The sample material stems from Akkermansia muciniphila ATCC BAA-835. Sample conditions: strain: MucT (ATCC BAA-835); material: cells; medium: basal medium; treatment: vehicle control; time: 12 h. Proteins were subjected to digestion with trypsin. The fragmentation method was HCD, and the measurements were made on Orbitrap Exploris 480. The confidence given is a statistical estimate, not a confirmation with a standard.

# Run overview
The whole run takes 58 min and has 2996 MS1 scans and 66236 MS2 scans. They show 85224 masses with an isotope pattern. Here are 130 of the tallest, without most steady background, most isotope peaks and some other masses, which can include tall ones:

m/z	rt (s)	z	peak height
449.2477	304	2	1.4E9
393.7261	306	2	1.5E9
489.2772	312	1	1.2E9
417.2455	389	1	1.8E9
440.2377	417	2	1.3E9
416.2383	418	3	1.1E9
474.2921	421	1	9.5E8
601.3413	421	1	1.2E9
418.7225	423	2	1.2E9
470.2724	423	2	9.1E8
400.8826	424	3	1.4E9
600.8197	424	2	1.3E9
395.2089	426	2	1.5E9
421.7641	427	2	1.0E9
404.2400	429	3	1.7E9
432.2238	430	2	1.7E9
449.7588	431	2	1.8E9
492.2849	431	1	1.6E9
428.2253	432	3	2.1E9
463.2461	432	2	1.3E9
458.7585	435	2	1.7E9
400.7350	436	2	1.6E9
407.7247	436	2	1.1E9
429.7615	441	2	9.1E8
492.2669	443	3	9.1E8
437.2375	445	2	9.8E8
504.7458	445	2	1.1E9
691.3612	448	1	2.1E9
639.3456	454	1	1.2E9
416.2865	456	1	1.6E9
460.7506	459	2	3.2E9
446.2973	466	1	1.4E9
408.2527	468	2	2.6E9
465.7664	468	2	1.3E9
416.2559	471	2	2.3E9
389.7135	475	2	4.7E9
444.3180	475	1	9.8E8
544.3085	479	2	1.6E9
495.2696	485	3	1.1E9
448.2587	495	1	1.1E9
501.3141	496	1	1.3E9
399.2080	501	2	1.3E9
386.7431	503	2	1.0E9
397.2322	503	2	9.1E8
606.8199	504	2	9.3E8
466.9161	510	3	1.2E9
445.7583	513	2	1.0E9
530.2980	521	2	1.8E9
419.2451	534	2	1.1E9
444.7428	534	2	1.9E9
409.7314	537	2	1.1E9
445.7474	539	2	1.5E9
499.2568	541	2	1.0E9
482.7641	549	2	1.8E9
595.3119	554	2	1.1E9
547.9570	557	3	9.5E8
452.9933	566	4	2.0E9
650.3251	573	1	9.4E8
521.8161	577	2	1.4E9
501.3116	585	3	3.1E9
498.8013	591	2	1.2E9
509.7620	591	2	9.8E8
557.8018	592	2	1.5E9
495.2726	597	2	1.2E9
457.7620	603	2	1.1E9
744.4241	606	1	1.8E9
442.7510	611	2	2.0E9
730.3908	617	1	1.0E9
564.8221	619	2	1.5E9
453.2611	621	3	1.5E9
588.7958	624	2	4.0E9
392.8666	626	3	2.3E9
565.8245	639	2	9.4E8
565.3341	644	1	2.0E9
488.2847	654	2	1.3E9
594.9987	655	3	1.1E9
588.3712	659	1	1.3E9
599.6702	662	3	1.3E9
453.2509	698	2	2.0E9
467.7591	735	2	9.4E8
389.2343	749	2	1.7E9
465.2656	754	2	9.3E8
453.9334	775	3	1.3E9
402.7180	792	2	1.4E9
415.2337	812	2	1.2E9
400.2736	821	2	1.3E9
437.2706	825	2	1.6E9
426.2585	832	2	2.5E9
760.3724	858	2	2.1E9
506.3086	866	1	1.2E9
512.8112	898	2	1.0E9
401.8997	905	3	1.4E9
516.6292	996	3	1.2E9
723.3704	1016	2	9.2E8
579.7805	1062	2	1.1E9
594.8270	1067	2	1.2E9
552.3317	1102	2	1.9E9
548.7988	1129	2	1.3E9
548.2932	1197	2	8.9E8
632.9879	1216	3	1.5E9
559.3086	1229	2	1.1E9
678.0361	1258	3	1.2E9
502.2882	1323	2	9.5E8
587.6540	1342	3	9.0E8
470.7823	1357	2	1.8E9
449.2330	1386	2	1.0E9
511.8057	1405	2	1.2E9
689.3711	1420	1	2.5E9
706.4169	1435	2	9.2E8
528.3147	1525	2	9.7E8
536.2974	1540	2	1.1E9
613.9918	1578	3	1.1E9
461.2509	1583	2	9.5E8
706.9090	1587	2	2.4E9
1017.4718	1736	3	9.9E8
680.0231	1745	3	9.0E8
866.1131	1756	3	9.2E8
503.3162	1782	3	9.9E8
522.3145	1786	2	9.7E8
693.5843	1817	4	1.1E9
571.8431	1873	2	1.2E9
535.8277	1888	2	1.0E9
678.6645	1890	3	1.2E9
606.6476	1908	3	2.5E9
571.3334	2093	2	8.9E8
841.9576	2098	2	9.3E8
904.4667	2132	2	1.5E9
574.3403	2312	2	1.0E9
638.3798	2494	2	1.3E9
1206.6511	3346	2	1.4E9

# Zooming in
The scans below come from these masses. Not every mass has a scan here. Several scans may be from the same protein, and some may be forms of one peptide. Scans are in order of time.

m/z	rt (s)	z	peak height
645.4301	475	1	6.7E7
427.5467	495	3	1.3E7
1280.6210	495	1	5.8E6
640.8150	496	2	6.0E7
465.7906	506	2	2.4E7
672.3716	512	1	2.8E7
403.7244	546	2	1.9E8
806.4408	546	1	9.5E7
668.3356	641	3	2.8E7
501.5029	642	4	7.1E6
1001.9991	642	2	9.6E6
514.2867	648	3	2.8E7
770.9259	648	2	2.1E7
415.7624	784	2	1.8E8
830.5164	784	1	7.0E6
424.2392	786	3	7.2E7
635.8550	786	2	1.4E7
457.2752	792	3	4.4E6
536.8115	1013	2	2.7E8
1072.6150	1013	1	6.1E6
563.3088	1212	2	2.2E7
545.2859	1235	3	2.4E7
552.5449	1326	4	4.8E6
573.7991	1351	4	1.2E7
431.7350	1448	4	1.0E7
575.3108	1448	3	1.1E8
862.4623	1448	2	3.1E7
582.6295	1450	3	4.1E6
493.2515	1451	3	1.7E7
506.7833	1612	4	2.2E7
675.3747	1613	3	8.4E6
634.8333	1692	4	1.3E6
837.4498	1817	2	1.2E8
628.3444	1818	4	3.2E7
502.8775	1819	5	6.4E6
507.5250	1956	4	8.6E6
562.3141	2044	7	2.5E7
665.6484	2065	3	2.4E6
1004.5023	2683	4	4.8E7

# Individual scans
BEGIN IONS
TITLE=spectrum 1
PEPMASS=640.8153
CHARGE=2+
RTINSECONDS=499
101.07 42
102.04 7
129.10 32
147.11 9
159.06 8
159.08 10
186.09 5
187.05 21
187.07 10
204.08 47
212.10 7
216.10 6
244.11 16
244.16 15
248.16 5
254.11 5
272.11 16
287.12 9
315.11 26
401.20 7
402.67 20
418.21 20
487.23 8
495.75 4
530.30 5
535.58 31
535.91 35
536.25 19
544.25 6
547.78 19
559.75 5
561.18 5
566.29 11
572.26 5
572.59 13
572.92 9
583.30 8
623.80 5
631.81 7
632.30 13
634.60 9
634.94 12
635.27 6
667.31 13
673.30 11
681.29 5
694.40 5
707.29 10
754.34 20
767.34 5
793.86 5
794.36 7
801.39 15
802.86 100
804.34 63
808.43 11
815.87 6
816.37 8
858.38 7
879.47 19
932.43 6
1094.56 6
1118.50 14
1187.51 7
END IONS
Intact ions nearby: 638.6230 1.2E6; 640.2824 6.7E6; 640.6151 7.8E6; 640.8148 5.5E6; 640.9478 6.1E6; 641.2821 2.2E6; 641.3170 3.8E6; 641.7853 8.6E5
Best candidate: DASQANKGFNTK
Match confidence: 0.99
Alternative assignments: none in contention
Protein: Glycosyl hydrolase (Amuc_1120, B2UR61)
Fragment assignments: imm. Q = 101.07, y1-H2O = 129.10, y1 = 147.11, a2 = 159.08, b2 = 187.07, y2 = 248.16, y9-NH3(2+) = 495.75, y10(2+) = 547.78, y5 = 566.29, y11(2+) = 583.30, precursor-H2O(2+) = 631.81, precursor-NH3(2+) = 632.30, y7 = 808.43, y8 = 879.47, y10 = 1094.56

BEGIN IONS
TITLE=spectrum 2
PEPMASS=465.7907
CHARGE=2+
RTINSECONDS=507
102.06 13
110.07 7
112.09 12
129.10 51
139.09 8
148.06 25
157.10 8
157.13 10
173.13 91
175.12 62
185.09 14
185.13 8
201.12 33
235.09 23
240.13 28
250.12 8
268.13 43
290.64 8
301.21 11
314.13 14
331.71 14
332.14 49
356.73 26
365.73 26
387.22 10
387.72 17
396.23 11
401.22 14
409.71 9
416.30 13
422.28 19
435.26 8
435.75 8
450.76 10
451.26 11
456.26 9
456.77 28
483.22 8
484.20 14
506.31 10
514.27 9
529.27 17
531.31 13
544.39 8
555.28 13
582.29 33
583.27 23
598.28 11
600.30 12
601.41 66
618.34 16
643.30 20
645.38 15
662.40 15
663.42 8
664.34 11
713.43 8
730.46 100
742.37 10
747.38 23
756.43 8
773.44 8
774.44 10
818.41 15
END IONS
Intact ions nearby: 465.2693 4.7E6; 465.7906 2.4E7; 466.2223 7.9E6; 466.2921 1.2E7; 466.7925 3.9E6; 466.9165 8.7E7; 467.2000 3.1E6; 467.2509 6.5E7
Best candidate: SLEGKLKR
Match confidence: 0.99
Alternative assignments: none in contention
Protein: Glycosyl hydrolase (Amuc_1120, B2UR61)
Fragment assignments: imm. E = 102.06, imm. R-NH3 = 112.09, a2 = 173.13, y1 = 175.12, b2 = 201.12, y5(2+) = 301.21, y6-H2O(2+) = 356.73, y6(2+) = 365.73, y3 = 416.30, y7(2+) = 422.28, y4 = 544.39, y5 = 601.41, y6-NH3 = 713.43, y6 = 730.46

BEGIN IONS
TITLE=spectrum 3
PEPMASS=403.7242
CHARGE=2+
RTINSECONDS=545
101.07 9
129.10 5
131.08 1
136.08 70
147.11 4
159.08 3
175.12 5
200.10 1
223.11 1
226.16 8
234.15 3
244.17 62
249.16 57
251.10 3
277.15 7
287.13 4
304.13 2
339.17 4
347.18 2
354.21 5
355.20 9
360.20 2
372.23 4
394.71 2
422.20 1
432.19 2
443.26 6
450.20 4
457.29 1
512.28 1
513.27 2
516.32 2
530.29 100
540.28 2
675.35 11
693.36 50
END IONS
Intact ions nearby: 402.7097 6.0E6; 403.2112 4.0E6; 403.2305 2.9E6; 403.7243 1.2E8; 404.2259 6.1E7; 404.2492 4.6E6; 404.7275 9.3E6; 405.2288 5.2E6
Best candidate: LYSAQPK
Match confidence: 0.99
Alternative assignments: none in contention
Protein: Glycosyl hydrolase (Amuc_1120, B2UR61)
Fragment assignments: imm. Q = 101.07, y1-H2O = 129.10, int. SA-CO = 131.08, imm. Y = 136.08, y1 = 147.11, int. SA = 159.08, int. AQ = 200.10, int. YS-CO = 223.11, y2-H2O = 226.16, y2 = 244.17, a2 = 249.16, int. YS = 251.10, b2 = 277.15, int. SAQ = 287.13, y6(2+) = 347.18, y3-H2O = 354.21, y3-NH3 = 355.20, y3 = 372.23, y4 = 443.26, int. YSAQ = 450.20, y5-H2O = 512.28, y5-NH3 = 513.27, y5 = 530.29, y6-H2O = 675.35, y6 = 693.36

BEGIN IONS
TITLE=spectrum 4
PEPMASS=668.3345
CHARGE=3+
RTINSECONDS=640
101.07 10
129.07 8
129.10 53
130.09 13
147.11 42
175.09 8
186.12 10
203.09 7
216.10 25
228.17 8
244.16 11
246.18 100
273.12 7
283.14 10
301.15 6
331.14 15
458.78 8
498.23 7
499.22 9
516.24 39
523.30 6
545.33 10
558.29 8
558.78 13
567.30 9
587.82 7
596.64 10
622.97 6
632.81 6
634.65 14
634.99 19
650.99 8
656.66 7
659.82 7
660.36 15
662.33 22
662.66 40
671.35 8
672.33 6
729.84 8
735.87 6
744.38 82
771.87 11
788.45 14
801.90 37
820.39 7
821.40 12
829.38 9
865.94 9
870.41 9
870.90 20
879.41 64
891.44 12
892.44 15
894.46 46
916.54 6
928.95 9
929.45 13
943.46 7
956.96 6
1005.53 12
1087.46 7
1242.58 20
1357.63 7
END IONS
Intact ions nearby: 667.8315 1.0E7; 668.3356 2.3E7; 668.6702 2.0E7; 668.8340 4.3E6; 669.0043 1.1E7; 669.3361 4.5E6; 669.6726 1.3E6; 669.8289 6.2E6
Best candidate: TNGKDPSEEEKKDLADVK
Match confidence: 0.99
Alternative assignments: none in contention
Protein: Glycosyl hydrolase (Amuc_1120, B2UR61)
Fragment assignments: y1-H2O = 129.10, y1-NH3 = 130.09, y1 = 147.11, int. GK = 186.12, b2 = 216.10, y2-H2O = 228.17, y2 = 246.18, b3 = 273.12, int. GKD = 301.15, y8(2+) = 458.78, b5-H2O = 498.23, b5-NH3 = 499.22, b5 = 516.24, y9(2+) = 523.30, y5 = 545.33, y10(2+) = 587.82, y16(3+) = 596.64, y17(3+) = 634.65, y17(3+) iso1 = 634.99, y6 = 660.36, precursor-H2O(3+) = 662.33, precursor-NH3(3+) = 662.66, b12(2+) = 672.33, b13(2+) = 729.84, y13-NH3(2+) = 735.87, y13(2+) = 744.38, y7 = 788.45, y14(2+) = 801.90, y15(2+) = 865.94, b16-H2O(2+) = 870.41, b16-NH3(2+) = 870.90, b16(2+) = 879.41, y16(2+) = 894.46, y8 = 916.54, b17(2+) = 928.95, b17(2+) iso1 = 929.45, b10 = 1087.46

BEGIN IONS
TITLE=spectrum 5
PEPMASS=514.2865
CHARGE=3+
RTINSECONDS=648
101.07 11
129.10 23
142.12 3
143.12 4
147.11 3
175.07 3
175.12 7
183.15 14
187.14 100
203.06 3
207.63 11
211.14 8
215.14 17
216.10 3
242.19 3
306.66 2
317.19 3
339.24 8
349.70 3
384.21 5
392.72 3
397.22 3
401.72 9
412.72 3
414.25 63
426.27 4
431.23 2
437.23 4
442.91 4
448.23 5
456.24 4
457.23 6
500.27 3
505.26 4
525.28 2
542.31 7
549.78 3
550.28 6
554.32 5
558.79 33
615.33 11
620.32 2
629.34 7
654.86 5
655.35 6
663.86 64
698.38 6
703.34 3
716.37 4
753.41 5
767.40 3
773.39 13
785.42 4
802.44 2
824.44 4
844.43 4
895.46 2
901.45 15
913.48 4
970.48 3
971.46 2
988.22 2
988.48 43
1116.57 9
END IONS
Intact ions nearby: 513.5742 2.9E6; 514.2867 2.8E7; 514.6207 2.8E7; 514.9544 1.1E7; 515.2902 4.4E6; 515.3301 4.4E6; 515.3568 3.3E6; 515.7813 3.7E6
Best candidate: TLPLKSGAGSSQPAAR
Match confidence: 0.99
Alternative assignments: none in contention
Protein: Glycosyl hydrolase (Amuc_1120, B2UR61)
Fragment assignments: imm. Q = 101.07, int. SS = 175.07, y1 = 175.12, int. LP-CO = 183.15, a2 = 187.14, y4(2+) = 207.63, int. LP = 211.14, b2 = 215.14, int. SQ = 216.10, int. LK = 242.19, y6-NH3(2+) = 306.66, y3 = 317.19, int. PLK = 339.24, y4-NH3 = 397.22, y4 = 414.25, int. PLKS = 426.27, y14(3+) = 442.91, y5-NH3 = 525.28, y5 = 542.31, y12-H2O(2+) = 549.78, y12-NH3(2+) = 550.28, y12(2+) = 558.79, y13(2+) = 615.33, y6 = 629.34, y14-H2O(2+) = 654.86, y14(2+) = 663.86, y7 = 716.37, y8 = 773.39, y9 = 844.43, y10 = 901.45, y11-H2O = 970.48, y11 = 988.48, y12 = 1116.57

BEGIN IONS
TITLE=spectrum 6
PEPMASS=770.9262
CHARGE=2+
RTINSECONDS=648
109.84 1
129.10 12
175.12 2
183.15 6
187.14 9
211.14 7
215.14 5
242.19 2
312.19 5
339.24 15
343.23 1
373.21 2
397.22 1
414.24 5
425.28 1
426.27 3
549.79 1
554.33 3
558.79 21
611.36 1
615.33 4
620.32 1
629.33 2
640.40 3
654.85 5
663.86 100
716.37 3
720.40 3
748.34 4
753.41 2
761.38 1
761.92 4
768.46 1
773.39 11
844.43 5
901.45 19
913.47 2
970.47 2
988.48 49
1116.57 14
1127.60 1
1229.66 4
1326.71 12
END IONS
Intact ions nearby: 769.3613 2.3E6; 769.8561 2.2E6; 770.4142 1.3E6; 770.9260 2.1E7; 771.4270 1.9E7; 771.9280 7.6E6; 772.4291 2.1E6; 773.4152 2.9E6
Same neutral mass as scan 5, at another charge and at about the same time. The peaks in common include that scan's y8, y9, y10, y11, y12, y12(2+), y13(2+) and y14(2+).
Best candidate: TLPLKSGAGSSQPAAR
Match confidence: 0.99
Alternative assignments: none in contention
Protein: Glycosyl hydrolase (Amuc_1120, B2UR61)
Fragment assignments: y1 = 175.12, int. LP-CO = 183.15, a2 = 187.14, int. LP = 211.14, b2 = 215.14, int. LK = 242.19, b3 = 312.19, int. PLK = 339.24, y4-NH3 = 397.22, y4 = 414.24, b4 = 425.28, int. PLKS = 426.27, y12-H2O(2+) = 549.79, int. PLKSGA = 554.33, y12(2+) = 558.79, y13(2+) = 615.33, y6 = 629.33, b6 = 640.40, y14-H2O(2+) = 654.85, y14(2+) = 663.86, y7 = 716.37, y15(2+) = 720.40, precursor-H2O(2+) = 761.92, b8 = 768.46, y8 = 773.39, y9 = 844.43, y10 = 901.45, y11-H2O = 970.47, y11 = 988.48, y12 = 1116.57, b12 = 1127.60, y13 = 1229.66, y14 = 1326.71

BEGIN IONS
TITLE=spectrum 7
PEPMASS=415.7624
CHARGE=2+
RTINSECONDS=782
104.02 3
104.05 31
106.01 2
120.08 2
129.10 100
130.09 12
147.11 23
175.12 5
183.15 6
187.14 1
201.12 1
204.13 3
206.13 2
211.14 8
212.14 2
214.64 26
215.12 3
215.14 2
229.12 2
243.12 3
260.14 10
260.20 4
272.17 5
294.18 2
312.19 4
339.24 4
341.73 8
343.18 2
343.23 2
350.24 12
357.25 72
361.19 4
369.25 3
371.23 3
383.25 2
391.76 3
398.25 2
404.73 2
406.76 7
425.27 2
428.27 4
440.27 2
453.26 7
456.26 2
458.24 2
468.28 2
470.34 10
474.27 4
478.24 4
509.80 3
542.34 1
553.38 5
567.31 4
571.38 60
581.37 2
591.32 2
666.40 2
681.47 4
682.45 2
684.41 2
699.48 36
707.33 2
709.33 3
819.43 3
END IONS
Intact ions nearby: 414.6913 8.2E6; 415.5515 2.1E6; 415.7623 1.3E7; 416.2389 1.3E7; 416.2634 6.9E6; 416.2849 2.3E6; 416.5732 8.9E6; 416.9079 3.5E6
Best candidate: MKTLPLK
Match confidence: 0.99
Alternative assignments: none in contention
Protein: Glycosyl hydrolase (Amuc_1120, B2UR61)
Fragment assignments: imm. M = 104.05, y1-H2O = 129.10, y1-NH3 = 130.09, y1 = 147.11, int. LP-CO = 183.15, int. LP = 211.14, b2-NH3 = 243.12, b2 = 260.14, y2 = 260.20, int. TLP-H2O = 294.18, int. TLP = 312.19, y3-H2O = 339.24, y6-NH3(2+) = 341.73, b3-H2O = 343.18, int. KTL = 343.23, y6(2+) = 350.24, y3 = 357.25, b3 = 361.19, precursor-H2O(2+) = 406.76, int. TLPL = 425.27, b4-H2O = 456.26, y4 = 470.34, b4 = 474.27, y5 = 571.38, b6-H2O = 666.40, y6-H2O = 681.47, y6-NH3 = 682.45, b6 = 684.41, y6 = 699.48

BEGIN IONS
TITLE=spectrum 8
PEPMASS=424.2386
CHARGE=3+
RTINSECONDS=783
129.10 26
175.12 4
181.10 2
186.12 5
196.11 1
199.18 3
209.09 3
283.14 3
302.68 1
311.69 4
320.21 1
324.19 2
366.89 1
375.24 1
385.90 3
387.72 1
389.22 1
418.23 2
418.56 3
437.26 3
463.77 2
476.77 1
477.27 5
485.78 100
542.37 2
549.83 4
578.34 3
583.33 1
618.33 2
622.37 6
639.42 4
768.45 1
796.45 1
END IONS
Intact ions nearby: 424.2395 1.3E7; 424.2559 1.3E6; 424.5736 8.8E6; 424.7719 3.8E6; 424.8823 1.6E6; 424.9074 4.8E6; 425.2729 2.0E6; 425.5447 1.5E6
Best candidate: DGKPVRGWTVR
Match confidence: 0.99
Alternative assignments: none in contention
Protein: Glycosyl hydrolase (Amuc_1120, B2UR61)
Fragment assignments: y1 = 175.12, int. GK = 186.12, b3-H2O = 283.14, y8(3+) = 324.19, y9(3+) = 366.89, y3 = 375.24, y10(3+) = 385.90, y6(2+) = 387.72, precursor-H2O(3+) = 418.23, precursor-NH3(3+) = 418.56, y7(2+) = 437.26, y8-H2O(2+) = 476.77, y8-NH3(2+) = 477.27, y8(2+) = 485.78, y9(2+) = 549.83, y10(2+) = 578.34, y5 = 618.33

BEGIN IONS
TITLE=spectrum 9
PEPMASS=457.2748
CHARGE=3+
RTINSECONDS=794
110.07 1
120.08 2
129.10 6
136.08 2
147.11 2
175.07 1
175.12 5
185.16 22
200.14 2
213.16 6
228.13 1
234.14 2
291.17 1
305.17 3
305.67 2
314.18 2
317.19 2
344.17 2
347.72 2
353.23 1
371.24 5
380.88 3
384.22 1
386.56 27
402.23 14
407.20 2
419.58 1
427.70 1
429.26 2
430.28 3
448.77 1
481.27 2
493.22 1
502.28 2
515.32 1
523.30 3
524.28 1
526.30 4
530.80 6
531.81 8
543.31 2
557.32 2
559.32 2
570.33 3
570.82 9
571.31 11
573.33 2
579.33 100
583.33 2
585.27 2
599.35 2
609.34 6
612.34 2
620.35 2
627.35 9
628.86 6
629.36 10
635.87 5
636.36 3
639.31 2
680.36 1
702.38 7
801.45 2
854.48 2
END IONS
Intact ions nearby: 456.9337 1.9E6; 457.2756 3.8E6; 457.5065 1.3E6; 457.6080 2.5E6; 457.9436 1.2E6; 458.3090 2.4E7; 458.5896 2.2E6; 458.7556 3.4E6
Best candidate: VLPVRVNGKMTR
Match confidence: 0.99
Alternative assignments: none in contention
Protein: Glycosyl hydrolase (Amuc_1120, B2UR61)
Fragment assignments: y1 = 175.12, a2 = 185.16, b2 = 213.16, int. PVR = 353.23, y10(3+) = 386.56, y3 = 407.20, y8(2+) = 481.27, y9(2+) = 530.80, y10-H2O(2+) = 570.33, y10-NH3(2+) = 570.82, y10(2+) = 579.33, y11(2+) = 635.87

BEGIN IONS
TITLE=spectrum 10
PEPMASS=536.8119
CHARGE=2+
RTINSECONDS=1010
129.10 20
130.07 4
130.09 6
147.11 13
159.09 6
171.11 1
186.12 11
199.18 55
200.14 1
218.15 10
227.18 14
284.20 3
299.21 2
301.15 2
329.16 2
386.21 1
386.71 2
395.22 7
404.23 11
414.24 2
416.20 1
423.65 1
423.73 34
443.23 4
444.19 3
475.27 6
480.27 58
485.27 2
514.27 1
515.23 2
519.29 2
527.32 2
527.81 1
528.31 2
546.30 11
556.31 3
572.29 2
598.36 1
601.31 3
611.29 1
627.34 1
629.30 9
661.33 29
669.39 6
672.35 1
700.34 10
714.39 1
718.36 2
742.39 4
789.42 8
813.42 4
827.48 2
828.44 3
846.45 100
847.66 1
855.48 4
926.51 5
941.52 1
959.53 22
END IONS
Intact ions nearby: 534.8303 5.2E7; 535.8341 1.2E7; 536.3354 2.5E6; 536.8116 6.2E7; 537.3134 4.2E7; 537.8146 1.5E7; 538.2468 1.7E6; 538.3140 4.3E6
Best candidate: ILGKDAAWAK
Match confidence: 0.99
Alternative assignments: none in contention
Protein: Glycosyl hydrolase (Amuc_1120, B2UR61)
Fragment assignments: y1-H2O = 129.10, y1-NH3 = 130.09, y1 = 147.11, imm. W = 159.09, int. LG = 171.11, int. GK = 186.12, a2 = 199.18, y2-H2O = 200.14, y2 = 218.15, b2 = 227.18, b3 = 284.20, int. LGK = 299.21, int. GKD = 301.15, int. AAW = 329.16, y7-H2O(2+) = 386.21, y7-NH3(2+) = 386.71, y7(2+) = 395.22, y3 = 404.23, y8(2+) = 423.73, int. DAAW = 444.19, y4 = 475.27, y9(2+) = 480.27, b5 = 527.32, precursor-H2O(2+) = 527.81, precursor-H2O(2+) iso1 = 528.31, y5 = 546.30, b6 = 598.36, y6 = 661.33, b7 = 669.39, y7 = 789.42, a8 = 827.48, y8-H2O = 828.44, y8 = 846.45, b8 = 855.48, b9 = 926.51, y9-H2O = 941.52, y9 = 959.53

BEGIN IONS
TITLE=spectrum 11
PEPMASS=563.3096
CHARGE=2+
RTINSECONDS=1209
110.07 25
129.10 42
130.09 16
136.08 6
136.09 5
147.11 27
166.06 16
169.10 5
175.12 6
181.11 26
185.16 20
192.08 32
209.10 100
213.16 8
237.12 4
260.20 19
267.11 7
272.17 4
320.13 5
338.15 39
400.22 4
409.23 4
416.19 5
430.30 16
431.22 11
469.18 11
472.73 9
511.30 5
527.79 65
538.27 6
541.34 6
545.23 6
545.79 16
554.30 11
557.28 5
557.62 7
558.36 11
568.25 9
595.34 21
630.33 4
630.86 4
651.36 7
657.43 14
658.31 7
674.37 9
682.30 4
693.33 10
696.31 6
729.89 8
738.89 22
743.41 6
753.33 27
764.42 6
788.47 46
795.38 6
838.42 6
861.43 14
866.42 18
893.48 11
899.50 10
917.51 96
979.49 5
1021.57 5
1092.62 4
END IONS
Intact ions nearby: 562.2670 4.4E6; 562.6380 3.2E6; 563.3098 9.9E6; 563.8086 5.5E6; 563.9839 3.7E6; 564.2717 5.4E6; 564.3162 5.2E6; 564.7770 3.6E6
Best candidate: AHEMVQGLLK
Match confidence: 0.99
Alternative assignments: none in contention
Protein: Glycosyl hydrolase (Amuc_1120, B2UR61)
Fragment assignments: imm. H = 110.07, y1-H2O = 129.10, y1-NH3 = 130.09, y1 = 147.11, a2 = 181.11, b2 = 209.10, y2 = 260.20, int. HE = 267.11, b3-H2O = 320.13, b3 = 338.15, int. MVQG = 416.19, y4 = 430.30, b4 = 469.18, y9(2+) = 527.79, y5-NH3 = 541.34, precursor-H2O(2+) = 554.30, y5 = 558.36, b5 = 568.25, y6 = 657.43, b6 = 696.31, b7 = 753.33, y7 = 788.47, a8 = 838.42, b8 = 866.42, y8-H2O = 899.50, y8 = 917.51, b9 = 979.49

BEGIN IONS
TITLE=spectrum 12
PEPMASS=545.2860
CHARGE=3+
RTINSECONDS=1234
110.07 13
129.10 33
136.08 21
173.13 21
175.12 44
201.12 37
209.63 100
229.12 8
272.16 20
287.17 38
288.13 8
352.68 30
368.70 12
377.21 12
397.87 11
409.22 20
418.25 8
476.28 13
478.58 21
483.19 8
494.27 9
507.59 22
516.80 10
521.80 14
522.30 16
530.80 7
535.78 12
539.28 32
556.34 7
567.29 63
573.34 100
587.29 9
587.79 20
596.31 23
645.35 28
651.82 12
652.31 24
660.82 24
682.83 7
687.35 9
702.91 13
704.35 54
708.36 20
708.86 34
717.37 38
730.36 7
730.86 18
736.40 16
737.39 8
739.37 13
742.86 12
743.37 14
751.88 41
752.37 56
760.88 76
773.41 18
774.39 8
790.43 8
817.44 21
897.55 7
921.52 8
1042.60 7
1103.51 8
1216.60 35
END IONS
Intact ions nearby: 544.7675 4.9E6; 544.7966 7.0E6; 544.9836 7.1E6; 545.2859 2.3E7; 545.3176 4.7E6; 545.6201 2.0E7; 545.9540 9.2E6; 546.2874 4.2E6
Best candidate: LSLEWRGTTGDSRR
Match confidence: 0.99
Alternative assignments: none in contention
Protein: Glycosyl hydrolase (Amuc_1120, B2UR61)
Fragment assignments: a2 = 173.13, y1 = 175.12, b2 = 201.12, y3(2+) = 209.63, y3 = 418.25, y12(3+) = 478.58, y13(3+) = 507.59, precursor-H2O(3+) = 539.28, y10-H2O(2+) = 587.29, y10-NH3(2+) = 587.79, y10(2+) = 596.31, y11-H2O(2+) = 651.82, b12(2+) = 652.31, y11(2+) = 660.82, y12-H2O(2+) = 708.36, y12-NH3(2+) = 708.86, y12(2+) = 717.37, b13(2+) = 730.36, y13-H2O(2+) = 751.88, y13-NH3(2+) = 752.37, y13(2+) = 760.88, y7-H2O = 774.39, b11 = 1216.60
Another precursor seems to contribute: TGILHGFTSR [z=2] - b3 = 272.16, b5 = 522.30, y5 = 567.29, y6 = 704.35, y7 = 817.44

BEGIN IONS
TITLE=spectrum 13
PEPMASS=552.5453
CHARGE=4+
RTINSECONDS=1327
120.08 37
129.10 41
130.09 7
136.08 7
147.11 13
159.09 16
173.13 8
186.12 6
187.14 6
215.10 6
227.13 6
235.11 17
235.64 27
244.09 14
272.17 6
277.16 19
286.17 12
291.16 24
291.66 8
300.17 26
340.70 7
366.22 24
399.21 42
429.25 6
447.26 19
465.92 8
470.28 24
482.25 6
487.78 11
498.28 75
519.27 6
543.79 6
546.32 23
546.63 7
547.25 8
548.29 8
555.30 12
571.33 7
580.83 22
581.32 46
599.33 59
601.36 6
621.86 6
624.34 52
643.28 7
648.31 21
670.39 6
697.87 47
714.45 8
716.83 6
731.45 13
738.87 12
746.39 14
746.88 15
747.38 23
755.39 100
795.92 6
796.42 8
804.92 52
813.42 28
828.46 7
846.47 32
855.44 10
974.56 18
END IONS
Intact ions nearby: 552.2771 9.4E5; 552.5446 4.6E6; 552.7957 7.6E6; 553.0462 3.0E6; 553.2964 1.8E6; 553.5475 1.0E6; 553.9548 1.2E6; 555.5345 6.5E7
Best candidate: ARGNVTVDFSWKDGKVSNVK
Match confidence: 0.99
Alternative assignments: none in contention
Protein: Glycosyl hydrolase (Amuc_1120, B2UR61)
Fragment assignments: imm. F = 120.08, y1-H2O = 129.10, y1-NH3 = 130.09, y1 = 147.11, imm. W = 159.09, int. GK = 186.12, int. VD = 215.10, int. FS = 235.11, b6-H2O(2+) = 291.16, b6(2+) = 300.17, b7-H2O(2+) = 340.70, y7(2+) = 366.22, b4 = 399.21, y4-H2O = 429.25, y4 = 447.26, a5 = 470.28, y9(2+) = 487.78, b5 = 498.28, y5 = 546.32, precursor-NH3(4+) = 548.29, a6 = 571.33, y10(2+) = 580.83, b6-H2O = 581.32, b6 = 599.33, y11(2+) = 624.34, y12(2+) = 697.87, y7 = 731.45, b13(2+) = 738.87, y13-NH3(2+) = 746.88, y13-NH3(2+) iso1 = 747.38, y13(2+) = 755.39, y14-H2O(2+) = 795.92, y14-NH3(2+) = 796.42, y14(2+) = 804.92, b8 = 813.42, y8-H2O = 828.46, y8 = 846.47, y15(2+) = 855.44, y9 = 974.56

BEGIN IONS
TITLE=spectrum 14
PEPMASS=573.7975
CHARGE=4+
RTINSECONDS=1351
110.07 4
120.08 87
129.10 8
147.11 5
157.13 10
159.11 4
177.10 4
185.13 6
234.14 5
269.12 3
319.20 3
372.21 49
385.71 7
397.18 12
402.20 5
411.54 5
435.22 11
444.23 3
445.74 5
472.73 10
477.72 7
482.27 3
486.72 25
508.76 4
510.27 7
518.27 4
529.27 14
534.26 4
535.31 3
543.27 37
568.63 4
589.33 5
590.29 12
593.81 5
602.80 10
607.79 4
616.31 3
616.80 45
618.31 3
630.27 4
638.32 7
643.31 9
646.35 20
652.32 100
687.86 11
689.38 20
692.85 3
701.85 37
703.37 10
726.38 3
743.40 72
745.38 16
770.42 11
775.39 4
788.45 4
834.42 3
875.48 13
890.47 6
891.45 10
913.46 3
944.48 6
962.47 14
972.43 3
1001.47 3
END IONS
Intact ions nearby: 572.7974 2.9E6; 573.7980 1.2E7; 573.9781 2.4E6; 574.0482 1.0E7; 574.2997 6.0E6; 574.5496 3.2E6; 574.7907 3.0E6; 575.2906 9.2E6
Best candidate: TDHRHTSHLFAVFPGNQISK
Match confidence: 0.99
Alternative assignments: none in contention
Protein: Glycosyl hydrolase (Amuc_1120, B2UR61)
Fragment assignments: imm. H = 110.07, imm. F = 120.08, y1-H2O = 129.10, y1 = 147.11, y2 = 234.14, int. PGN = 269.12, y7(2+) = 372.21, int. PGNQ = 397.18, b10(3+) = 411.54, b11(3+) = 435.22, y8(2+) = 445.74, b8-H2O(2+) = 477.72, b8(2+) = 486.72, int. PGNQI = 510.27, b9-H2O(2+) = 534.26, b9(2+) = 543.27, y5 = 589.33, b10-H2O(2+) = 607.79, b10(2+) = 616.80, b5-NH3 = 630.27, b11-H2O(2+) = 643.31, y6 = 646.35, b11(2+) = 652.32, b12-H2O(2+) = 692.85, b12(2+) = 701.85, y7-NH3 = 726.38, y7 = 743.40, b13(2+) = 775.39, y8 = 890.47, b8 = 972.43
Another precursor seems to contribute: AIAGMIAETGGR [z=2] - b2 = 185.13, b5 = 444.23, y6 = 590.29, y7 = 703.37, y8 = 834.42, y10 = 962.47

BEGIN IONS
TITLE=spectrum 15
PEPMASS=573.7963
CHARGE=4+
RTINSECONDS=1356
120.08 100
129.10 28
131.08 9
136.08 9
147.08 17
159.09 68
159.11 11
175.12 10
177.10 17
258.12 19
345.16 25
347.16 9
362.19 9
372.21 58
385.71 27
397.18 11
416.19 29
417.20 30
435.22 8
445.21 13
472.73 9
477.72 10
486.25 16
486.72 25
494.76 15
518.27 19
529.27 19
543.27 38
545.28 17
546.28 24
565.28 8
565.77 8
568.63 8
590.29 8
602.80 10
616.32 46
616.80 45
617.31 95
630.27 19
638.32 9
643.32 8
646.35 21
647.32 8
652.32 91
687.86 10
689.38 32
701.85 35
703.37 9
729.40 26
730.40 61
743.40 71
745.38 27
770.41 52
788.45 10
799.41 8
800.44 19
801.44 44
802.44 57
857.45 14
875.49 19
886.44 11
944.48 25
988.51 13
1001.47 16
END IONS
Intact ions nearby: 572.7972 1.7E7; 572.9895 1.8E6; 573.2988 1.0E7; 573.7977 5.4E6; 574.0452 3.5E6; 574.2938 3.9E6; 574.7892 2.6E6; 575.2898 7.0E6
Same precursor as scan 14 and at about the same time. The peaks in common include that scan's b9(2+), b10(2+), b11(2+), b11(3+), b12(2+), y6, y7 and y7(2+).
Best candidate: TDHRHTSHLFAVFPGNQISK
Match confidence: 0.90
Alternative assignments: none in contention
Protein: Glycosyl hydrolase (Amuc_1120, B2UR61)
Fragment assignments: imm. F = 120.08, y1-H2O = 129.10, y7(2+) = 372.21, int. PGNQ = 397.18, b11(3+) = 435.22, b8-H2O(2+) = 477.72, b8(2+) = 486.72, b9(2+) = 543.27, b10(2+) = 616.80, b5-NH3 = 630.27, b11-H2O(2+) = 643.32, y6 = 646.35, b11(2+) = 652.32, b12(2+) = 701.85, y13(2+) = 729.40, y7 = 743.40
Another precursor seems to contribute: SAWAIAQAGNR [z=2] - y1 = 175.12, b3 = 345.16, b4 = 416.19, y5 = 545.28, y6 = 616.32, b8 = 799.41, y8 = 800.44

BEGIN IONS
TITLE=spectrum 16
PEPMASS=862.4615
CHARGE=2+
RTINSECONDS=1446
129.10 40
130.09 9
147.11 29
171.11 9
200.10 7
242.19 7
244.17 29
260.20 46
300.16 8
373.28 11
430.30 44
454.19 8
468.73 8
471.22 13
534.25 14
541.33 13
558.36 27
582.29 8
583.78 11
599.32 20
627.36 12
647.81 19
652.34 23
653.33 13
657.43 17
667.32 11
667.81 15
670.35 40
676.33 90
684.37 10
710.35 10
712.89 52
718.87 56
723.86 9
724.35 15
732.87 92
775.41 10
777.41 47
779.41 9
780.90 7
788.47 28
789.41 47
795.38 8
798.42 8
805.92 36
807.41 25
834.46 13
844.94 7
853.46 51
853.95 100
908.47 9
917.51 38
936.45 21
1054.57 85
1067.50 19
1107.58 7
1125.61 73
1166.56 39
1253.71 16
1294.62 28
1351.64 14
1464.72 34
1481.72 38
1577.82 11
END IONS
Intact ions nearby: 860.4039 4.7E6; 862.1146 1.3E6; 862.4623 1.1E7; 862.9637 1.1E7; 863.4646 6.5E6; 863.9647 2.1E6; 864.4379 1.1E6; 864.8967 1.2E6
Compared with scan 11, the neutral mass is about 598.30 Da heavier. Shared peaks include that scan's y1, y2, y4, y5, y6, y7 and y8. Shifted by that mass: that scan's b2 to 807.41 (b8 here), b3 to 936.45 (b9 here), b4 to 1067.50 (b10 here), b5 to 1166.56 (b11 here), b6 to 1294.62 (b12 here).
Best candidate: LGEGNKAHEMVQGLLK
Match confidence: 0.99
Alternative assignments: none in contention
Protein: Glycosyl hydrolase (Amuc_1120, B2UR61)
Fragment assignments: y1-H2O = 129.10, y1-NH3 = 130.09, y1 = 147.11, b2 = 171.11, y2-H2O = 242.19, y2 = 260.20, b3 = 300.16, y3 = 373.28, y4 = 430.30, b5-NH3 = 454.19, b9(2+) = 468.73, b5 = 471.22, b10(2+) = 534.25, y5-NH3 = 541.33, y5 = 558.36, b6-NH3 = 582.29, b11(2+) = 583.78, b6 = 599.32, y11(2+) = 627.36, b12(2+) = 647.81, b7-H2O = 652.34, b7-NH3 = 653.33, y6 = 657.43, b13-H2O(2+) = 667.32, b13-NH3(2+) = 667.81, b7 = 670.35, b13(2+) = 676.33, y12(2+) = 684.37, y13(2+) = 712.89, b14-H2O(2+) = 723.86, b14-NH3(2+) = 724.35, b14(2+) = 732.87, y14(2+) = 777.41, a8 = 779.41, b15-NH3(2+) = 780.90, y7 = 788.47, b15(2+) = 789.41, y15(2+) = 805.92, b8 = 807.41, precursor-H2O(2+) = 853.46, precursor-NH3(2+) = 853.95, y8 = 917.51, b9 = 936.45, y9 = 1054.57, b10 = 1067.50, y10 = 1125.61, b11 = 1166.56, y11 = 1253.71, b12 = 1294.62, b13 = 1351.64, b14 = 1464.72, b15 = 1577.82

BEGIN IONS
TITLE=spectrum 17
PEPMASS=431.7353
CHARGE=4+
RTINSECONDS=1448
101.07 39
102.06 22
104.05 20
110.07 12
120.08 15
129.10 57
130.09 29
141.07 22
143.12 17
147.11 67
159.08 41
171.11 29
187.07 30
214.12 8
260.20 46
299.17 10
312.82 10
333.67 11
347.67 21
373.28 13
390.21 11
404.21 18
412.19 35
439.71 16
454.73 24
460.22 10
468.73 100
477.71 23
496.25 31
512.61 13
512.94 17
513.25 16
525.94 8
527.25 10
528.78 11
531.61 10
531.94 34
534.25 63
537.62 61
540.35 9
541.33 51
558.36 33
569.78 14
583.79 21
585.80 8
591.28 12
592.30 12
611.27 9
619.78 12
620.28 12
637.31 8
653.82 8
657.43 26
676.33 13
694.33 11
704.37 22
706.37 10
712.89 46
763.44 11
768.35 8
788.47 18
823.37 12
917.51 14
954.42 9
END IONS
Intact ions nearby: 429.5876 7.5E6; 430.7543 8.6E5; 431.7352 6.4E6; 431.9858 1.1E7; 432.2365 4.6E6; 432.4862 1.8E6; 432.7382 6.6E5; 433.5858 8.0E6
Same neutral mass as scan 16, in a different charge state and at about the same time. Shared peaks include scan 16's y1, y2, y3, y5, y6, y7, y8 and y13(2+).
Best candidate: LGEGNKAHEMVQGLLK
Match confidence: 0.99
Alternative assignments: none in contention
Protein: Glycosyl hydrolase (Amuc_1120, B2UR61)
Fragment assignments: imm. Q = 101.07, imm. E = 102.06, imm. M = 104.05, imm. H = 110.07, y1-H2O = 129.10, y1-NH3 = 130.09, a2 = 143.12, y1 = 147.11, int. GE-CO = 159.08, b2 = 171.11, int. GE = 187.07, y2 = 260.20, int. QGL = 299.17, b9(3+) = 312.82, y3 = 373.28, b8(2+) = 404.21, b9-NH3(2+) = 460.22, b9(2+) = 468.73, b10(2+) = 534.25, y15(3+) = 537.62, y5-NH3 = 541.33, y5 = 558.36, b11(2+) = 583.79, y6 = 657.43, b13(2+) = 676.33, y13-NH3(2+) = 704.37, y13(2+) = 712.89, y7 = 788.47, y8 = 917.51

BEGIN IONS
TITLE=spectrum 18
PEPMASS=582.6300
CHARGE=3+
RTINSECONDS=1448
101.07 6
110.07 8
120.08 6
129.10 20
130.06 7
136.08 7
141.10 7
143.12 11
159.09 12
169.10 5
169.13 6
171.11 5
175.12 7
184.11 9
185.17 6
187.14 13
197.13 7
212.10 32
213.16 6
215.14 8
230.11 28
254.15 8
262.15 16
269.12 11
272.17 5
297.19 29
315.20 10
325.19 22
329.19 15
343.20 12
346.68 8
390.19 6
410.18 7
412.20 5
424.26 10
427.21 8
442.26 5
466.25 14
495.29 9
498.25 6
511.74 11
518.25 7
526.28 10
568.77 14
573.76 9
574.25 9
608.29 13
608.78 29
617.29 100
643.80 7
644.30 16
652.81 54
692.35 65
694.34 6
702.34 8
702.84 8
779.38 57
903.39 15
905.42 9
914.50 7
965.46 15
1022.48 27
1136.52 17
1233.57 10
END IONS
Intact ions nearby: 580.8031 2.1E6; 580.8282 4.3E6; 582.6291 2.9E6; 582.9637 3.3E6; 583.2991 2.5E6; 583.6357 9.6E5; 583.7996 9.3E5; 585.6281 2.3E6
Best candidate: AGTLVAPNGWSPEHGPR
Match confidence: 0.99
Alternative assignments: none in contention
Protein: Glycosyl hydrolase (Amuc_1120, B2UR61)
Fragment assignments: a2 = 101.07, imm. H = 110.07, int. AP-CO = 141.10, int. VA-CO = 143.12, imm. W = 159.09, int. AP = 169.10, int. VA = 171.11, y1 = 175.12, int. LV-CO = 185.17, int. TL-CO = 187.14, int. TL-H2O = 197.13, b3-H2O = 212.10, int. LV = 213.16, int. TL = 215.14, b3 = 230.11, int. PNG = 269.12, y2 = 272.17, a4 = 315.20, b4-H2O = 325.19, y3 = 329.19, b4 = 343.20, y6(2+) = 346.68, y7(2+) = 390.19, b5-H2O = 424.26, b5 = 442.26, y4 = 466.25, b6-H2O = 495.29, y9(2+) = 511.74, y10(2+) = 568.77, y11-H2O(2+) = 608.29, y11-NH3(2+) = 608.78, y11(2+) = 617.29, y12-H2O(2+) = 643.80, y12-NH3(2+) = 644.30, y12(2+) = 652.81, y6 = 692.35, y13(2+) = 702.34, y13(2+) iso1 = 702.84, y7 = 779.38, y8 = 965.46, y9 = 1022.48, y10 = 1136.52, y11 = 1233.57

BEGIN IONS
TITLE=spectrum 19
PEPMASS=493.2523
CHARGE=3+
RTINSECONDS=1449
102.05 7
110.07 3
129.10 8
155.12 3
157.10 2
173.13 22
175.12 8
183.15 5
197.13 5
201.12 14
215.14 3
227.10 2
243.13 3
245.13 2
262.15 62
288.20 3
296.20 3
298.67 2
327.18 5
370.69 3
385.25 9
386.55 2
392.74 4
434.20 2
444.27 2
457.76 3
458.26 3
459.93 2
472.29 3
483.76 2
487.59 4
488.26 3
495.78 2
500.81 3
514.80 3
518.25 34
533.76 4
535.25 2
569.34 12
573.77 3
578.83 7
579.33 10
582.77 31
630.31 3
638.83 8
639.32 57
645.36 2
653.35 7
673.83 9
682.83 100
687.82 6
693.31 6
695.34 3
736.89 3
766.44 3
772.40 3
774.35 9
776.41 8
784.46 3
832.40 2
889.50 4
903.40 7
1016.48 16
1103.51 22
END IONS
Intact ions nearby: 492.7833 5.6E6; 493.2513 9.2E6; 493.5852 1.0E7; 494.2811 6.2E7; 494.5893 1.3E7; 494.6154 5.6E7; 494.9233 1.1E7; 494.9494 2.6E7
Against scan 12, the neutral mass is about 156.10 Da lighter. Shared peaks include that scan's b2 and y1. Moved by the same mass, divided by the ion's charge: that scan's y3 to 262.15 (y2 here), y10(2+) to 518.25 (y9(2+) here), y11(2+) to 582.77 (y10(2+) here), y12(2+) to 639.32 (y11(2+) here), y13(2+) to 682.83 (y12(2+) here).
Best candidate: LSLEWRGTTGDSR
Match confidence: 0.99
Alternative assignments: none in contention
Protein: Glycosyl hydrolase (Amuc_1120, B2UR61)
Fragment assignments: imm. E = 102.05, a2 = 173.13, y1 = 175.12, b2 = 201.12, int. LE-CO = 215.14, int. LE = 243.13, y2-NH3 = 245.13, y2 = 262.15, b3-H2O = 296.20, y4 = 434.20, y9(2+) = 518.25, y5 = 535.25, y10-H2O(2+) = 573.77, y10(2+) = 582.77, y11-H2O(2+) = 630.31, y11(2+) = 639.32, y12-H2O(2+) = 673.83, y12(2+) = 682.83, y7 = 693.31

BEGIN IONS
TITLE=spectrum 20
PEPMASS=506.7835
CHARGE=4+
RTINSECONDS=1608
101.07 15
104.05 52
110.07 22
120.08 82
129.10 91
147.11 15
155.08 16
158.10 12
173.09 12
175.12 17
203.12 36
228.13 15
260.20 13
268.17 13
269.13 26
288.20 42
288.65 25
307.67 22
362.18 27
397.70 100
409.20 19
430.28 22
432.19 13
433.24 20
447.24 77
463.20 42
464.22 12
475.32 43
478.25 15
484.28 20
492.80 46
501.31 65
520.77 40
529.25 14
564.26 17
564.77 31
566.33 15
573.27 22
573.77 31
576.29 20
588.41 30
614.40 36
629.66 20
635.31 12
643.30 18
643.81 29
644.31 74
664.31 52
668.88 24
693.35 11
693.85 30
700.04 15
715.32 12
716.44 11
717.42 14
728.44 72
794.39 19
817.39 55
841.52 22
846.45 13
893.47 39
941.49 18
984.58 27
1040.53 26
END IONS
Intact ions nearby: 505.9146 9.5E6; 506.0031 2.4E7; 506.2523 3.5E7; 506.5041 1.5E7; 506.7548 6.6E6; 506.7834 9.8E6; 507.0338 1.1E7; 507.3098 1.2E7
Best candidate: HTSHLFAVFPGNQISKLK
Match confidence: 0.99
Alternative assignments: none in contention
Protein: Glycosyl hydrolase (Amuc_1120, B2UR61)
Fragment assignments: imm. Q = 101.07, imm. H = 110.07, imm. F = 120.08, y1-H2O = 129.10, y1 = 147.11, y2 = 260.20, int. PGN = 269.13, b5(2+) = 288.65, b6(2+) = 362.18, b7(2+) = 397.70, b8(2+) = 447.24, b4 = 463.20, y4 = 475.32, y9-NH3(2+) = 484.28, y9(2+) = 492.80, b9(2+) = 520.77, y10(2+) = 566.33, b5 = 576.29, y5 = 588.41, b7 = 794.39, b8 = 893.47, y9 = 984.58, b9 = 1040.53
Another precursor seems to contribute: ATINLALAAR [z=2] - b2 = 173.09, y1 = 175.12, y4 = 430.28, y5 = 501.31, y6 = 614.40, y7 = 728.44, y8 = 841.52

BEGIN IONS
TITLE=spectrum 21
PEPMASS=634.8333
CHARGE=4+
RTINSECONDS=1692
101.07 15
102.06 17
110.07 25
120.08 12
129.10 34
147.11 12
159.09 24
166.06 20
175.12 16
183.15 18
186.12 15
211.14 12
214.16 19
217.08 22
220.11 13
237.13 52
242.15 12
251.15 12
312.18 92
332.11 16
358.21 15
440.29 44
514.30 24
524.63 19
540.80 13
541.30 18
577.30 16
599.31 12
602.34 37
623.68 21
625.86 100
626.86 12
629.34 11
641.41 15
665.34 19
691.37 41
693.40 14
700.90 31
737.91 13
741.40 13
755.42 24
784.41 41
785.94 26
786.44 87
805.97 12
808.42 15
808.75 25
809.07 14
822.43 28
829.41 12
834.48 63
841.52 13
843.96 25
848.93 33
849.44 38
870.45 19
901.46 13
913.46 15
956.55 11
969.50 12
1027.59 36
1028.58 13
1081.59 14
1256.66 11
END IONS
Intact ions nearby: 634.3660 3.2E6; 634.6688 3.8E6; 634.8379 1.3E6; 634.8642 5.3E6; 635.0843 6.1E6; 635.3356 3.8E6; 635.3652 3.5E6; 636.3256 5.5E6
Best candidate: IGKEGNLQEWMIDRIPKTDHR
Match confidence: 0.90
Alternative assignments: none in contention
Protein: Glycosyl hydrolase (Amuc_1120, B2UR61)
Fragment assignments: imm. Q = 101.07, imm. E = 102.06, imm. H = 110.07, imm. W = 159.09, y1 = 175.12, y2 = 312.18, int. IPKT = 440.29, b6 = 599.31, y11(2+) = 691.37, y12(2+) = 784.41, y13(2+) = 848.93, y13(2+) iso1 = 849.44, b9 = 969.50

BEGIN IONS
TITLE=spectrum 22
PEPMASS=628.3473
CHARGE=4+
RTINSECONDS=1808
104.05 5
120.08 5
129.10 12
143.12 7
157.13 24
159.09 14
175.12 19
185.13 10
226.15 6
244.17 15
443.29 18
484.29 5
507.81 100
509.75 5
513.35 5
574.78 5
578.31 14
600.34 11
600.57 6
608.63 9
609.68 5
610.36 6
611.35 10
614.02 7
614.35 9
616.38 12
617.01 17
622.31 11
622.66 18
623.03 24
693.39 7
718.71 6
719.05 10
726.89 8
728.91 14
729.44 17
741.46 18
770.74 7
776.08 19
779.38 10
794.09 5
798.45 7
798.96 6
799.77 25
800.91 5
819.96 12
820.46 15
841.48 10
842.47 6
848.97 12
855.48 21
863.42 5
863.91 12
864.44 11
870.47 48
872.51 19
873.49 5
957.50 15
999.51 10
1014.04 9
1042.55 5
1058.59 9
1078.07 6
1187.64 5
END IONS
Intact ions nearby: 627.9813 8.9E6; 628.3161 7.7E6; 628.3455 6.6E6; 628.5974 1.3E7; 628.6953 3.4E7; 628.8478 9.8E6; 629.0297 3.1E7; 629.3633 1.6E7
Best candidate: LAGNKIGKEGNLQEWMIDRIPK
Match confidence: 0.99
Alternative assignments: none in contention
Protein: Glycosyl hydrolase (Amuc_1120, B2UR61)
Fragment assignments: imm. M = 104.05, y1-H2O = 129.10, a2 = 157.13, imm. W = 159.09, b2 = 185.13, y2-H2O = 226.15, y2 = 244.17, b5 = 484.29, y4 = 513.35, y5-H2O = 610.36, y5-NH3 = 611.35, b19(3+) = 718.71, b19(3+) iso1 = 719.05, b14(2+) = 726.89, y6 = 741.46, y20(3+) = 776.08, y21(3+) = 799.77, y7-NH3 = 855.48, y7 = 872.51, y16(2+) = 957.50, b18(2+) = 999.51, y17(2+) = 1014.04, y8 = 1058.59, y18(2+) = 1078.07, y9 = 1187.64

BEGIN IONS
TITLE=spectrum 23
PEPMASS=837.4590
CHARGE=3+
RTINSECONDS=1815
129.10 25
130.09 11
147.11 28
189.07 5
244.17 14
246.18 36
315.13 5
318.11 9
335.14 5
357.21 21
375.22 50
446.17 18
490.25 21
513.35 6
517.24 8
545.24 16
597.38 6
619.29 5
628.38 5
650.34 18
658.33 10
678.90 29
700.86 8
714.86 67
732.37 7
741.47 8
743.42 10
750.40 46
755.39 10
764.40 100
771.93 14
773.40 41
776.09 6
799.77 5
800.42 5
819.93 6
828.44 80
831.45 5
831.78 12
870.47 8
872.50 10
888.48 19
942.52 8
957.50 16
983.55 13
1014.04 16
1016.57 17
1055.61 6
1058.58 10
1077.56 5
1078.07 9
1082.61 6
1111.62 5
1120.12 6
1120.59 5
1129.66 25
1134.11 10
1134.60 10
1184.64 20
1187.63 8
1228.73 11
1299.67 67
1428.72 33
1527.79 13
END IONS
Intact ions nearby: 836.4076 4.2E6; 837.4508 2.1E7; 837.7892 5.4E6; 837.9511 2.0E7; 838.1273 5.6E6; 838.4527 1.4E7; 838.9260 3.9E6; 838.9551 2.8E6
Same neutral mass as scan 22, in a different charge state and at about the same time. Recurring here: that scan's y2, y4, y7, y8, y9, y16(2+), y17(2+) and y20(3+).
Best candidate: LAGNKIGKEGNLQEWMIDRIPK
Match confidence: 0.99
Alternative assignments: none in contention
Protein: Glycosyl hydrolase (Amuc_1120, B2UR61)
Fragment assignments: y1-H2O = 129.10, y1-NH3 = 130.09, y1 = 147.11, y2 = 244.17, y4 = 513.35, b6 = 597.38, y5 = 628.38, y20(3+) = 776.09, y13(2+) = 800.42, b15(2+) = 819.93, precursor-H2O(3+) = 831.45, precursor-NH3(3+) = 831.78, y7 = 872.50, y16(2+) = 957.50, y17(2+) = 1014.04, y8 = 1058.58, b19(2+) = 1077.56, b19(2+) iso1 = 1078.07, b20(2+) = 1134.11, y9 = 1187.63

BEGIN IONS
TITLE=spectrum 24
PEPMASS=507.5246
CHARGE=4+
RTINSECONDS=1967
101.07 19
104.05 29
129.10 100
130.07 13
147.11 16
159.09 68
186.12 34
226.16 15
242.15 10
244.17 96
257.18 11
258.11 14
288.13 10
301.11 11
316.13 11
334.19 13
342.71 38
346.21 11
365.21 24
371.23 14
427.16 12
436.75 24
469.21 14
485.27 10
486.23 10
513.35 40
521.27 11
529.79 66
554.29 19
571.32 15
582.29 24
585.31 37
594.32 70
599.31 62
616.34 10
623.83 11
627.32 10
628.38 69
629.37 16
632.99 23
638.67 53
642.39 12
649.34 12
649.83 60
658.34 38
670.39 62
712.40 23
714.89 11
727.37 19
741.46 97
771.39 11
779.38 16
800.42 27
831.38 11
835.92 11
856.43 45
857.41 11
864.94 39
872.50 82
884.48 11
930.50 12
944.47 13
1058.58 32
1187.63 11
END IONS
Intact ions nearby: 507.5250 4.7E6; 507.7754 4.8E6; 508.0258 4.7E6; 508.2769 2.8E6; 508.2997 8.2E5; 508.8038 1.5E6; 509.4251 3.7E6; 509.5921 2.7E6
Compared with scan 23, the neutral mass is about 483.29 Da lighter. Recurring here: scan 23's y1, y2, y4, y5, y7, y8, y9 and y13(2+). Moved by the same mass, divided by the ion's charge: that scan's b19(2+) to 835.92 (b14(2+) here).
Best candidate: IGKEGNLQEWMIDRIPK
Match confidence: 0.99
Alternative assignments: none in contention
Protein: Glycosyl hydrolase (Amuc_1120, B2UR61)
Fragment assignments: imm. Q = 101.07, imm. M = 104.05, y1-H2O = 129.10, y1 = 147.11, imm. W = 159.09, int. GK = 186.12, y2-H2O = 226.16, int. LQ = 242.15, y2 = 244.17, y4(2+) = 257.18, int. QE = 258.11, int. EW-CO = 288.13, int. EGN = 301.11, int. EW = 316.13, y6(2+) = 371.23, y7(2+) = 436.75, b5 = 485.27, y4 = 513.35, y8-NH3(2+) = 521.27, y8(2+) = 529.79, a6 = 571.32, b6-NH3 = 582.29, y9-H2O(2+) = 585.31, y9(2+) = 594.32, b6 = 599.31, y5 = 628.38, y16(3+) = 638.67, y10-H2O(2+) = 649.34, y10-NH3(2+) = 649.83, y10(2+) = 658.34, b7 = 712.40, y11(2+) = 714.89, y6 = 741.46, y13(2+) = 800.42, b14(2+) = 835.92, y14-NH3(2+) = 856.43, y14(2+) = 864.94, y7 = 872.50, y8 = 1058.58, y9 = 1187.63

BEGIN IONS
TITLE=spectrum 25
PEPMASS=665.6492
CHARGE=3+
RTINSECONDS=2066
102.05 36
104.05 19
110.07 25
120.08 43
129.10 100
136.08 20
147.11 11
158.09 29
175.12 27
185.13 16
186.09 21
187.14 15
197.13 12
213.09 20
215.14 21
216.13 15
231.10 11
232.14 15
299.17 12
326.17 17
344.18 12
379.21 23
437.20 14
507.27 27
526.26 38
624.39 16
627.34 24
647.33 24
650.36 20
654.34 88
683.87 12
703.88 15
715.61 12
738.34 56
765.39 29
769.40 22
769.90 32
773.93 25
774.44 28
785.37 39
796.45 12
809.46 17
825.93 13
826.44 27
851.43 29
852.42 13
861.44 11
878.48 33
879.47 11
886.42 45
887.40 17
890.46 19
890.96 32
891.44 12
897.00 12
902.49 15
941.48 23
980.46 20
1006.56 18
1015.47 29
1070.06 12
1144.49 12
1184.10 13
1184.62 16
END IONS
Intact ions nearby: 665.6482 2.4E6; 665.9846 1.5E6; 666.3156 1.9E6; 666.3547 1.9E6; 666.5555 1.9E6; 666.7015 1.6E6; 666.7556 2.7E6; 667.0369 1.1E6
Best candidate: KNPADPDLEETMFQFGR
Match confidence: 0.99
Alternative assignments: none in contention
Protein: Glycosyl hydrolase (Amuc_1120, B2UR61)
Fragment assignments: imm. E = 102.05, imm. M = 104.05, imm. F = 120.08, y1-NH3 = 158.09, y1 = 175.12, y2 = 232.14, int. PDL = 326.17, y3 = 379.21, y4 = 507.27, b5 = 526.26, y5 = 654.34, b7 = 738.34, y6 = 785.37, b8 = 851.43, y7 = 886.42, b9 = 980.46, y8 = 1015.47

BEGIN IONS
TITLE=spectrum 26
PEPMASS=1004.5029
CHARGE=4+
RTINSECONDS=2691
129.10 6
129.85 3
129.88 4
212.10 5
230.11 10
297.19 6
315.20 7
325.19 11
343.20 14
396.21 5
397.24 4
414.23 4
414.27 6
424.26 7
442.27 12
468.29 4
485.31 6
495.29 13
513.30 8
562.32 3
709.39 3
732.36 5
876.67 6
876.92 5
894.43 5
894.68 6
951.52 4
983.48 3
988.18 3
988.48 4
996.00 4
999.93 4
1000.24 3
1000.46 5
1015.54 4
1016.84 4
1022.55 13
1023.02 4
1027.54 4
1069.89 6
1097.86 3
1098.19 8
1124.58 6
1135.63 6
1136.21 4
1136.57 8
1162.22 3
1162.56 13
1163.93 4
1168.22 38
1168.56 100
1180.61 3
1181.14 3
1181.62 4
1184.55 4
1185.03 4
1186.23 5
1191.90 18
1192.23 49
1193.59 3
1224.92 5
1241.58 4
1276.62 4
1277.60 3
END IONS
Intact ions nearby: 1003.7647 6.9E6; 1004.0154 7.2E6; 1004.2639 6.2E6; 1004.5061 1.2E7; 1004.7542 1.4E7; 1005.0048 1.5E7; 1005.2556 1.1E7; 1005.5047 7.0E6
Best candidate: AGTLVAPNGWSPEHGPREDGVMHDQQLIAELFSNTIK
Match confidence: 0.45
Alternative assignments: AGTLVAPNGWSPEHGPREDGVMHDQQIIAELFSNTIK (0.45)
Protein: Glycosyl hydrolase (Amuc_1120, B2UR61)
Fragment assignments under the best match: y1-H2O = 129.10, b3-H2O = 212.10, b3 = 230.11, a4 = 315.20, b4-H2O = 325.19, b4 = 343.20, a5 = 414.27, b5-H2O = 424.26, b5 = 442.27, a6 = 485.31, b6-H2O = 495.29, b6 = 513.30, y5 = 562.32, y6 = 709.39, y8 = 951.52, precursor-NH3(4+) = 1000.24, y27(3+) = 1016.84, y9 = 1022.55, y29(3+) = 1097.86, y29(3+) iso1 = 1098.19, y10 = 1135.63, y31(3+) = 1168.22, y31(3+) iso1 = 1168.56, y32(3+) = 1191.90, y32(3+) iso1 = 1192.23, y33(3+) = 1224.92

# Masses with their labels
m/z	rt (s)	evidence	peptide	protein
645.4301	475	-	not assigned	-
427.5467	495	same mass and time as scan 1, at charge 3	DASQANKGFNTK	Glycosyl hydrolase (B2UR61)
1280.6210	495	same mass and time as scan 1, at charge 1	DASQANKGFNTK	Glycosyl hydrolase (B2UR61)
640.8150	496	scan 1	DASQANKGFNTK	Glycosyl hydrolase (B2UR61)
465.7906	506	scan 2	SLEGKLKR	Glycosyl hydrolase (B2UR61)
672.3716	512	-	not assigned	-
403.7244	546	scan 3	LYSAQPK	Glycosyl hydrolase (B2UR61)
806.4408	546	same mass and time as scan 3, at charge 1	LYSAQPK	Glycosyl hydrolase (B2UR61)
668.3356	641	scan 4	TNGKDPSEEEKKDLADVK	Glycosyl hydrolase (B2UR61)
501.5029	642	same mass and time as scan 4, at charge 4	TNGKDPSEEEKKDLADVK	Glycosyl hydrolase (B2UR61)
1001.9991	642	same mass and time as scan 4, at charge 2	TNGKDPSEEEKKDLADVK	Glycosyl hydrolase (B2UR61)
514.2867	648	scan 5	TLPLKSGAGSSQPAAR	Glycosyl hydrolase (B2UR61)
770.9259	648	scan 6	TLPLKSGAGSSQPAAR	Glycosyl hydrolase (B2UR61)
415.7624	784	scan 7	MKTLPLK	Glycosyl hydrolase (B2UR61)
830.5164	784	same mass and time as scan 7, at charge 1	MKTLPLK	Glycosyl hydrolase (B2UR61)
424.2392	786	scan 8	DGKPVRGWTVR	Glycosyl hydrolase (B2UR61)
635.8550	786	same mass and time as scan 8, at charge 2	DGKPVRGWTVR	Glycosyl hydrolase (B2UR61)
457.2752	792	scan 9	VLPVRVNGKMTR	Glycosyl hydrolase (B2UR61)
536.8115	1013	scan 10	ILGKDAAWAK	Glycosyl hydrolase (B2UR61)
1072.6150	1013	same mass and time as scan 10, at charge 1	ILGKDAAWAK	Glycosyl hydrolase (B2UR61)
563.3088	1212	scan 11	AHEMVQGLLK	Glycosyl hydrolase (B2UR61)
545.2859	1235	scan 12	LSLEWRGTTGDSRR	Glycosyl hydrolase (B2UR61)
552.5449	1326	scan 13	ARGNVTVDFSWKDGKVSNVK	Glycosyl hydrolase (B2UR61)
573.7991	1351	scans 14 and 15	TDHRHTSHLFAVFPGNQISK	Glycosyl hydrolase (B2UR61)
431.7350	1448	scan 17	LGEGNKAHEMVQGLLK	Glycosyl hydrolase (B2UR61)
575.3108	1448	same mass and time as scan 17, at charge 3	LGEGNKAHEMVQGLLK	Glycosyl hydrolase (B2UR61)
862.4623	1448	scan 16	LGEGNKAHEMVQGLLK	Glycosyl hydrolase (B2UR61)
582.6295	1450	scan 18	AGTLVAPNGWSPEHGPR	Glycosyl hydrolase (B2UR61)
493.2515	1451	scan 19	LSLEWRGTTGDSR	Glycosyl hydrolase (B2UR61)
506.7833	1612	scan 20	HTSHLFAVFPGNQISKLK	Glycosyl hydrolase (B2UR61)
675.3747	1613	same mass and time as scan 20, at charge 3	HTSHLFAVFPGNQISKLK	Glycosyl hydrolase (B2UR61)
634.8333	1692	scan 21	IGKEGNLQEWMIDRIPKTDHR	Glycosyl hydrolase (B2UR61)
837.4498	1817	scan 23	LAGNKIGKEGNLQEWMIDRIPK	Glycosyl hydrolase (B2UR61)
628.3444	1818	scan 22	LAGNKIGKEGNLQEWMIDRIPK	Glycosyl hydrolase (B2UR61)
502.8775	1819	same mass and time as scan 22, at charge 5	LAGNKIGKEGNLQEWMIDRIPK	Glycosyl hydrolase (B2UR61)
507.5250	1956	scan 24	IGKEGNLQEWMIDRIPK	Glycosyl hydrolase (B2UR61)
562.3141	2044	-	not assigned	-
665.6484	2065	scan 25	KNPADPDLEETMFQFGR	Glycosyl hydrolase (B2UR61)
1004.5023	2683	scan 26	AGTLVAPNGWSPEHGPREDGVMHDQQLIAELFSNTIK (I or L uncertain)	Glycosyl hydrolase (B2UR61)

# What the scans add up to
- Scans 1, 2, 3, 4, 5, 6, 7, 8, 9, 10, 11, 12, 13, 14, 15, 16, 17, 18, 19, 20, 21, 22, 23, 24, 25 and 26: 22 peptides of Glycosyl hydrolase (Amuc_1120, B2UR61). These scans cover residues 334-350, 420-442, 511-565, 569-630, 640-653, 667-682 and 740-796 of its 796 residues.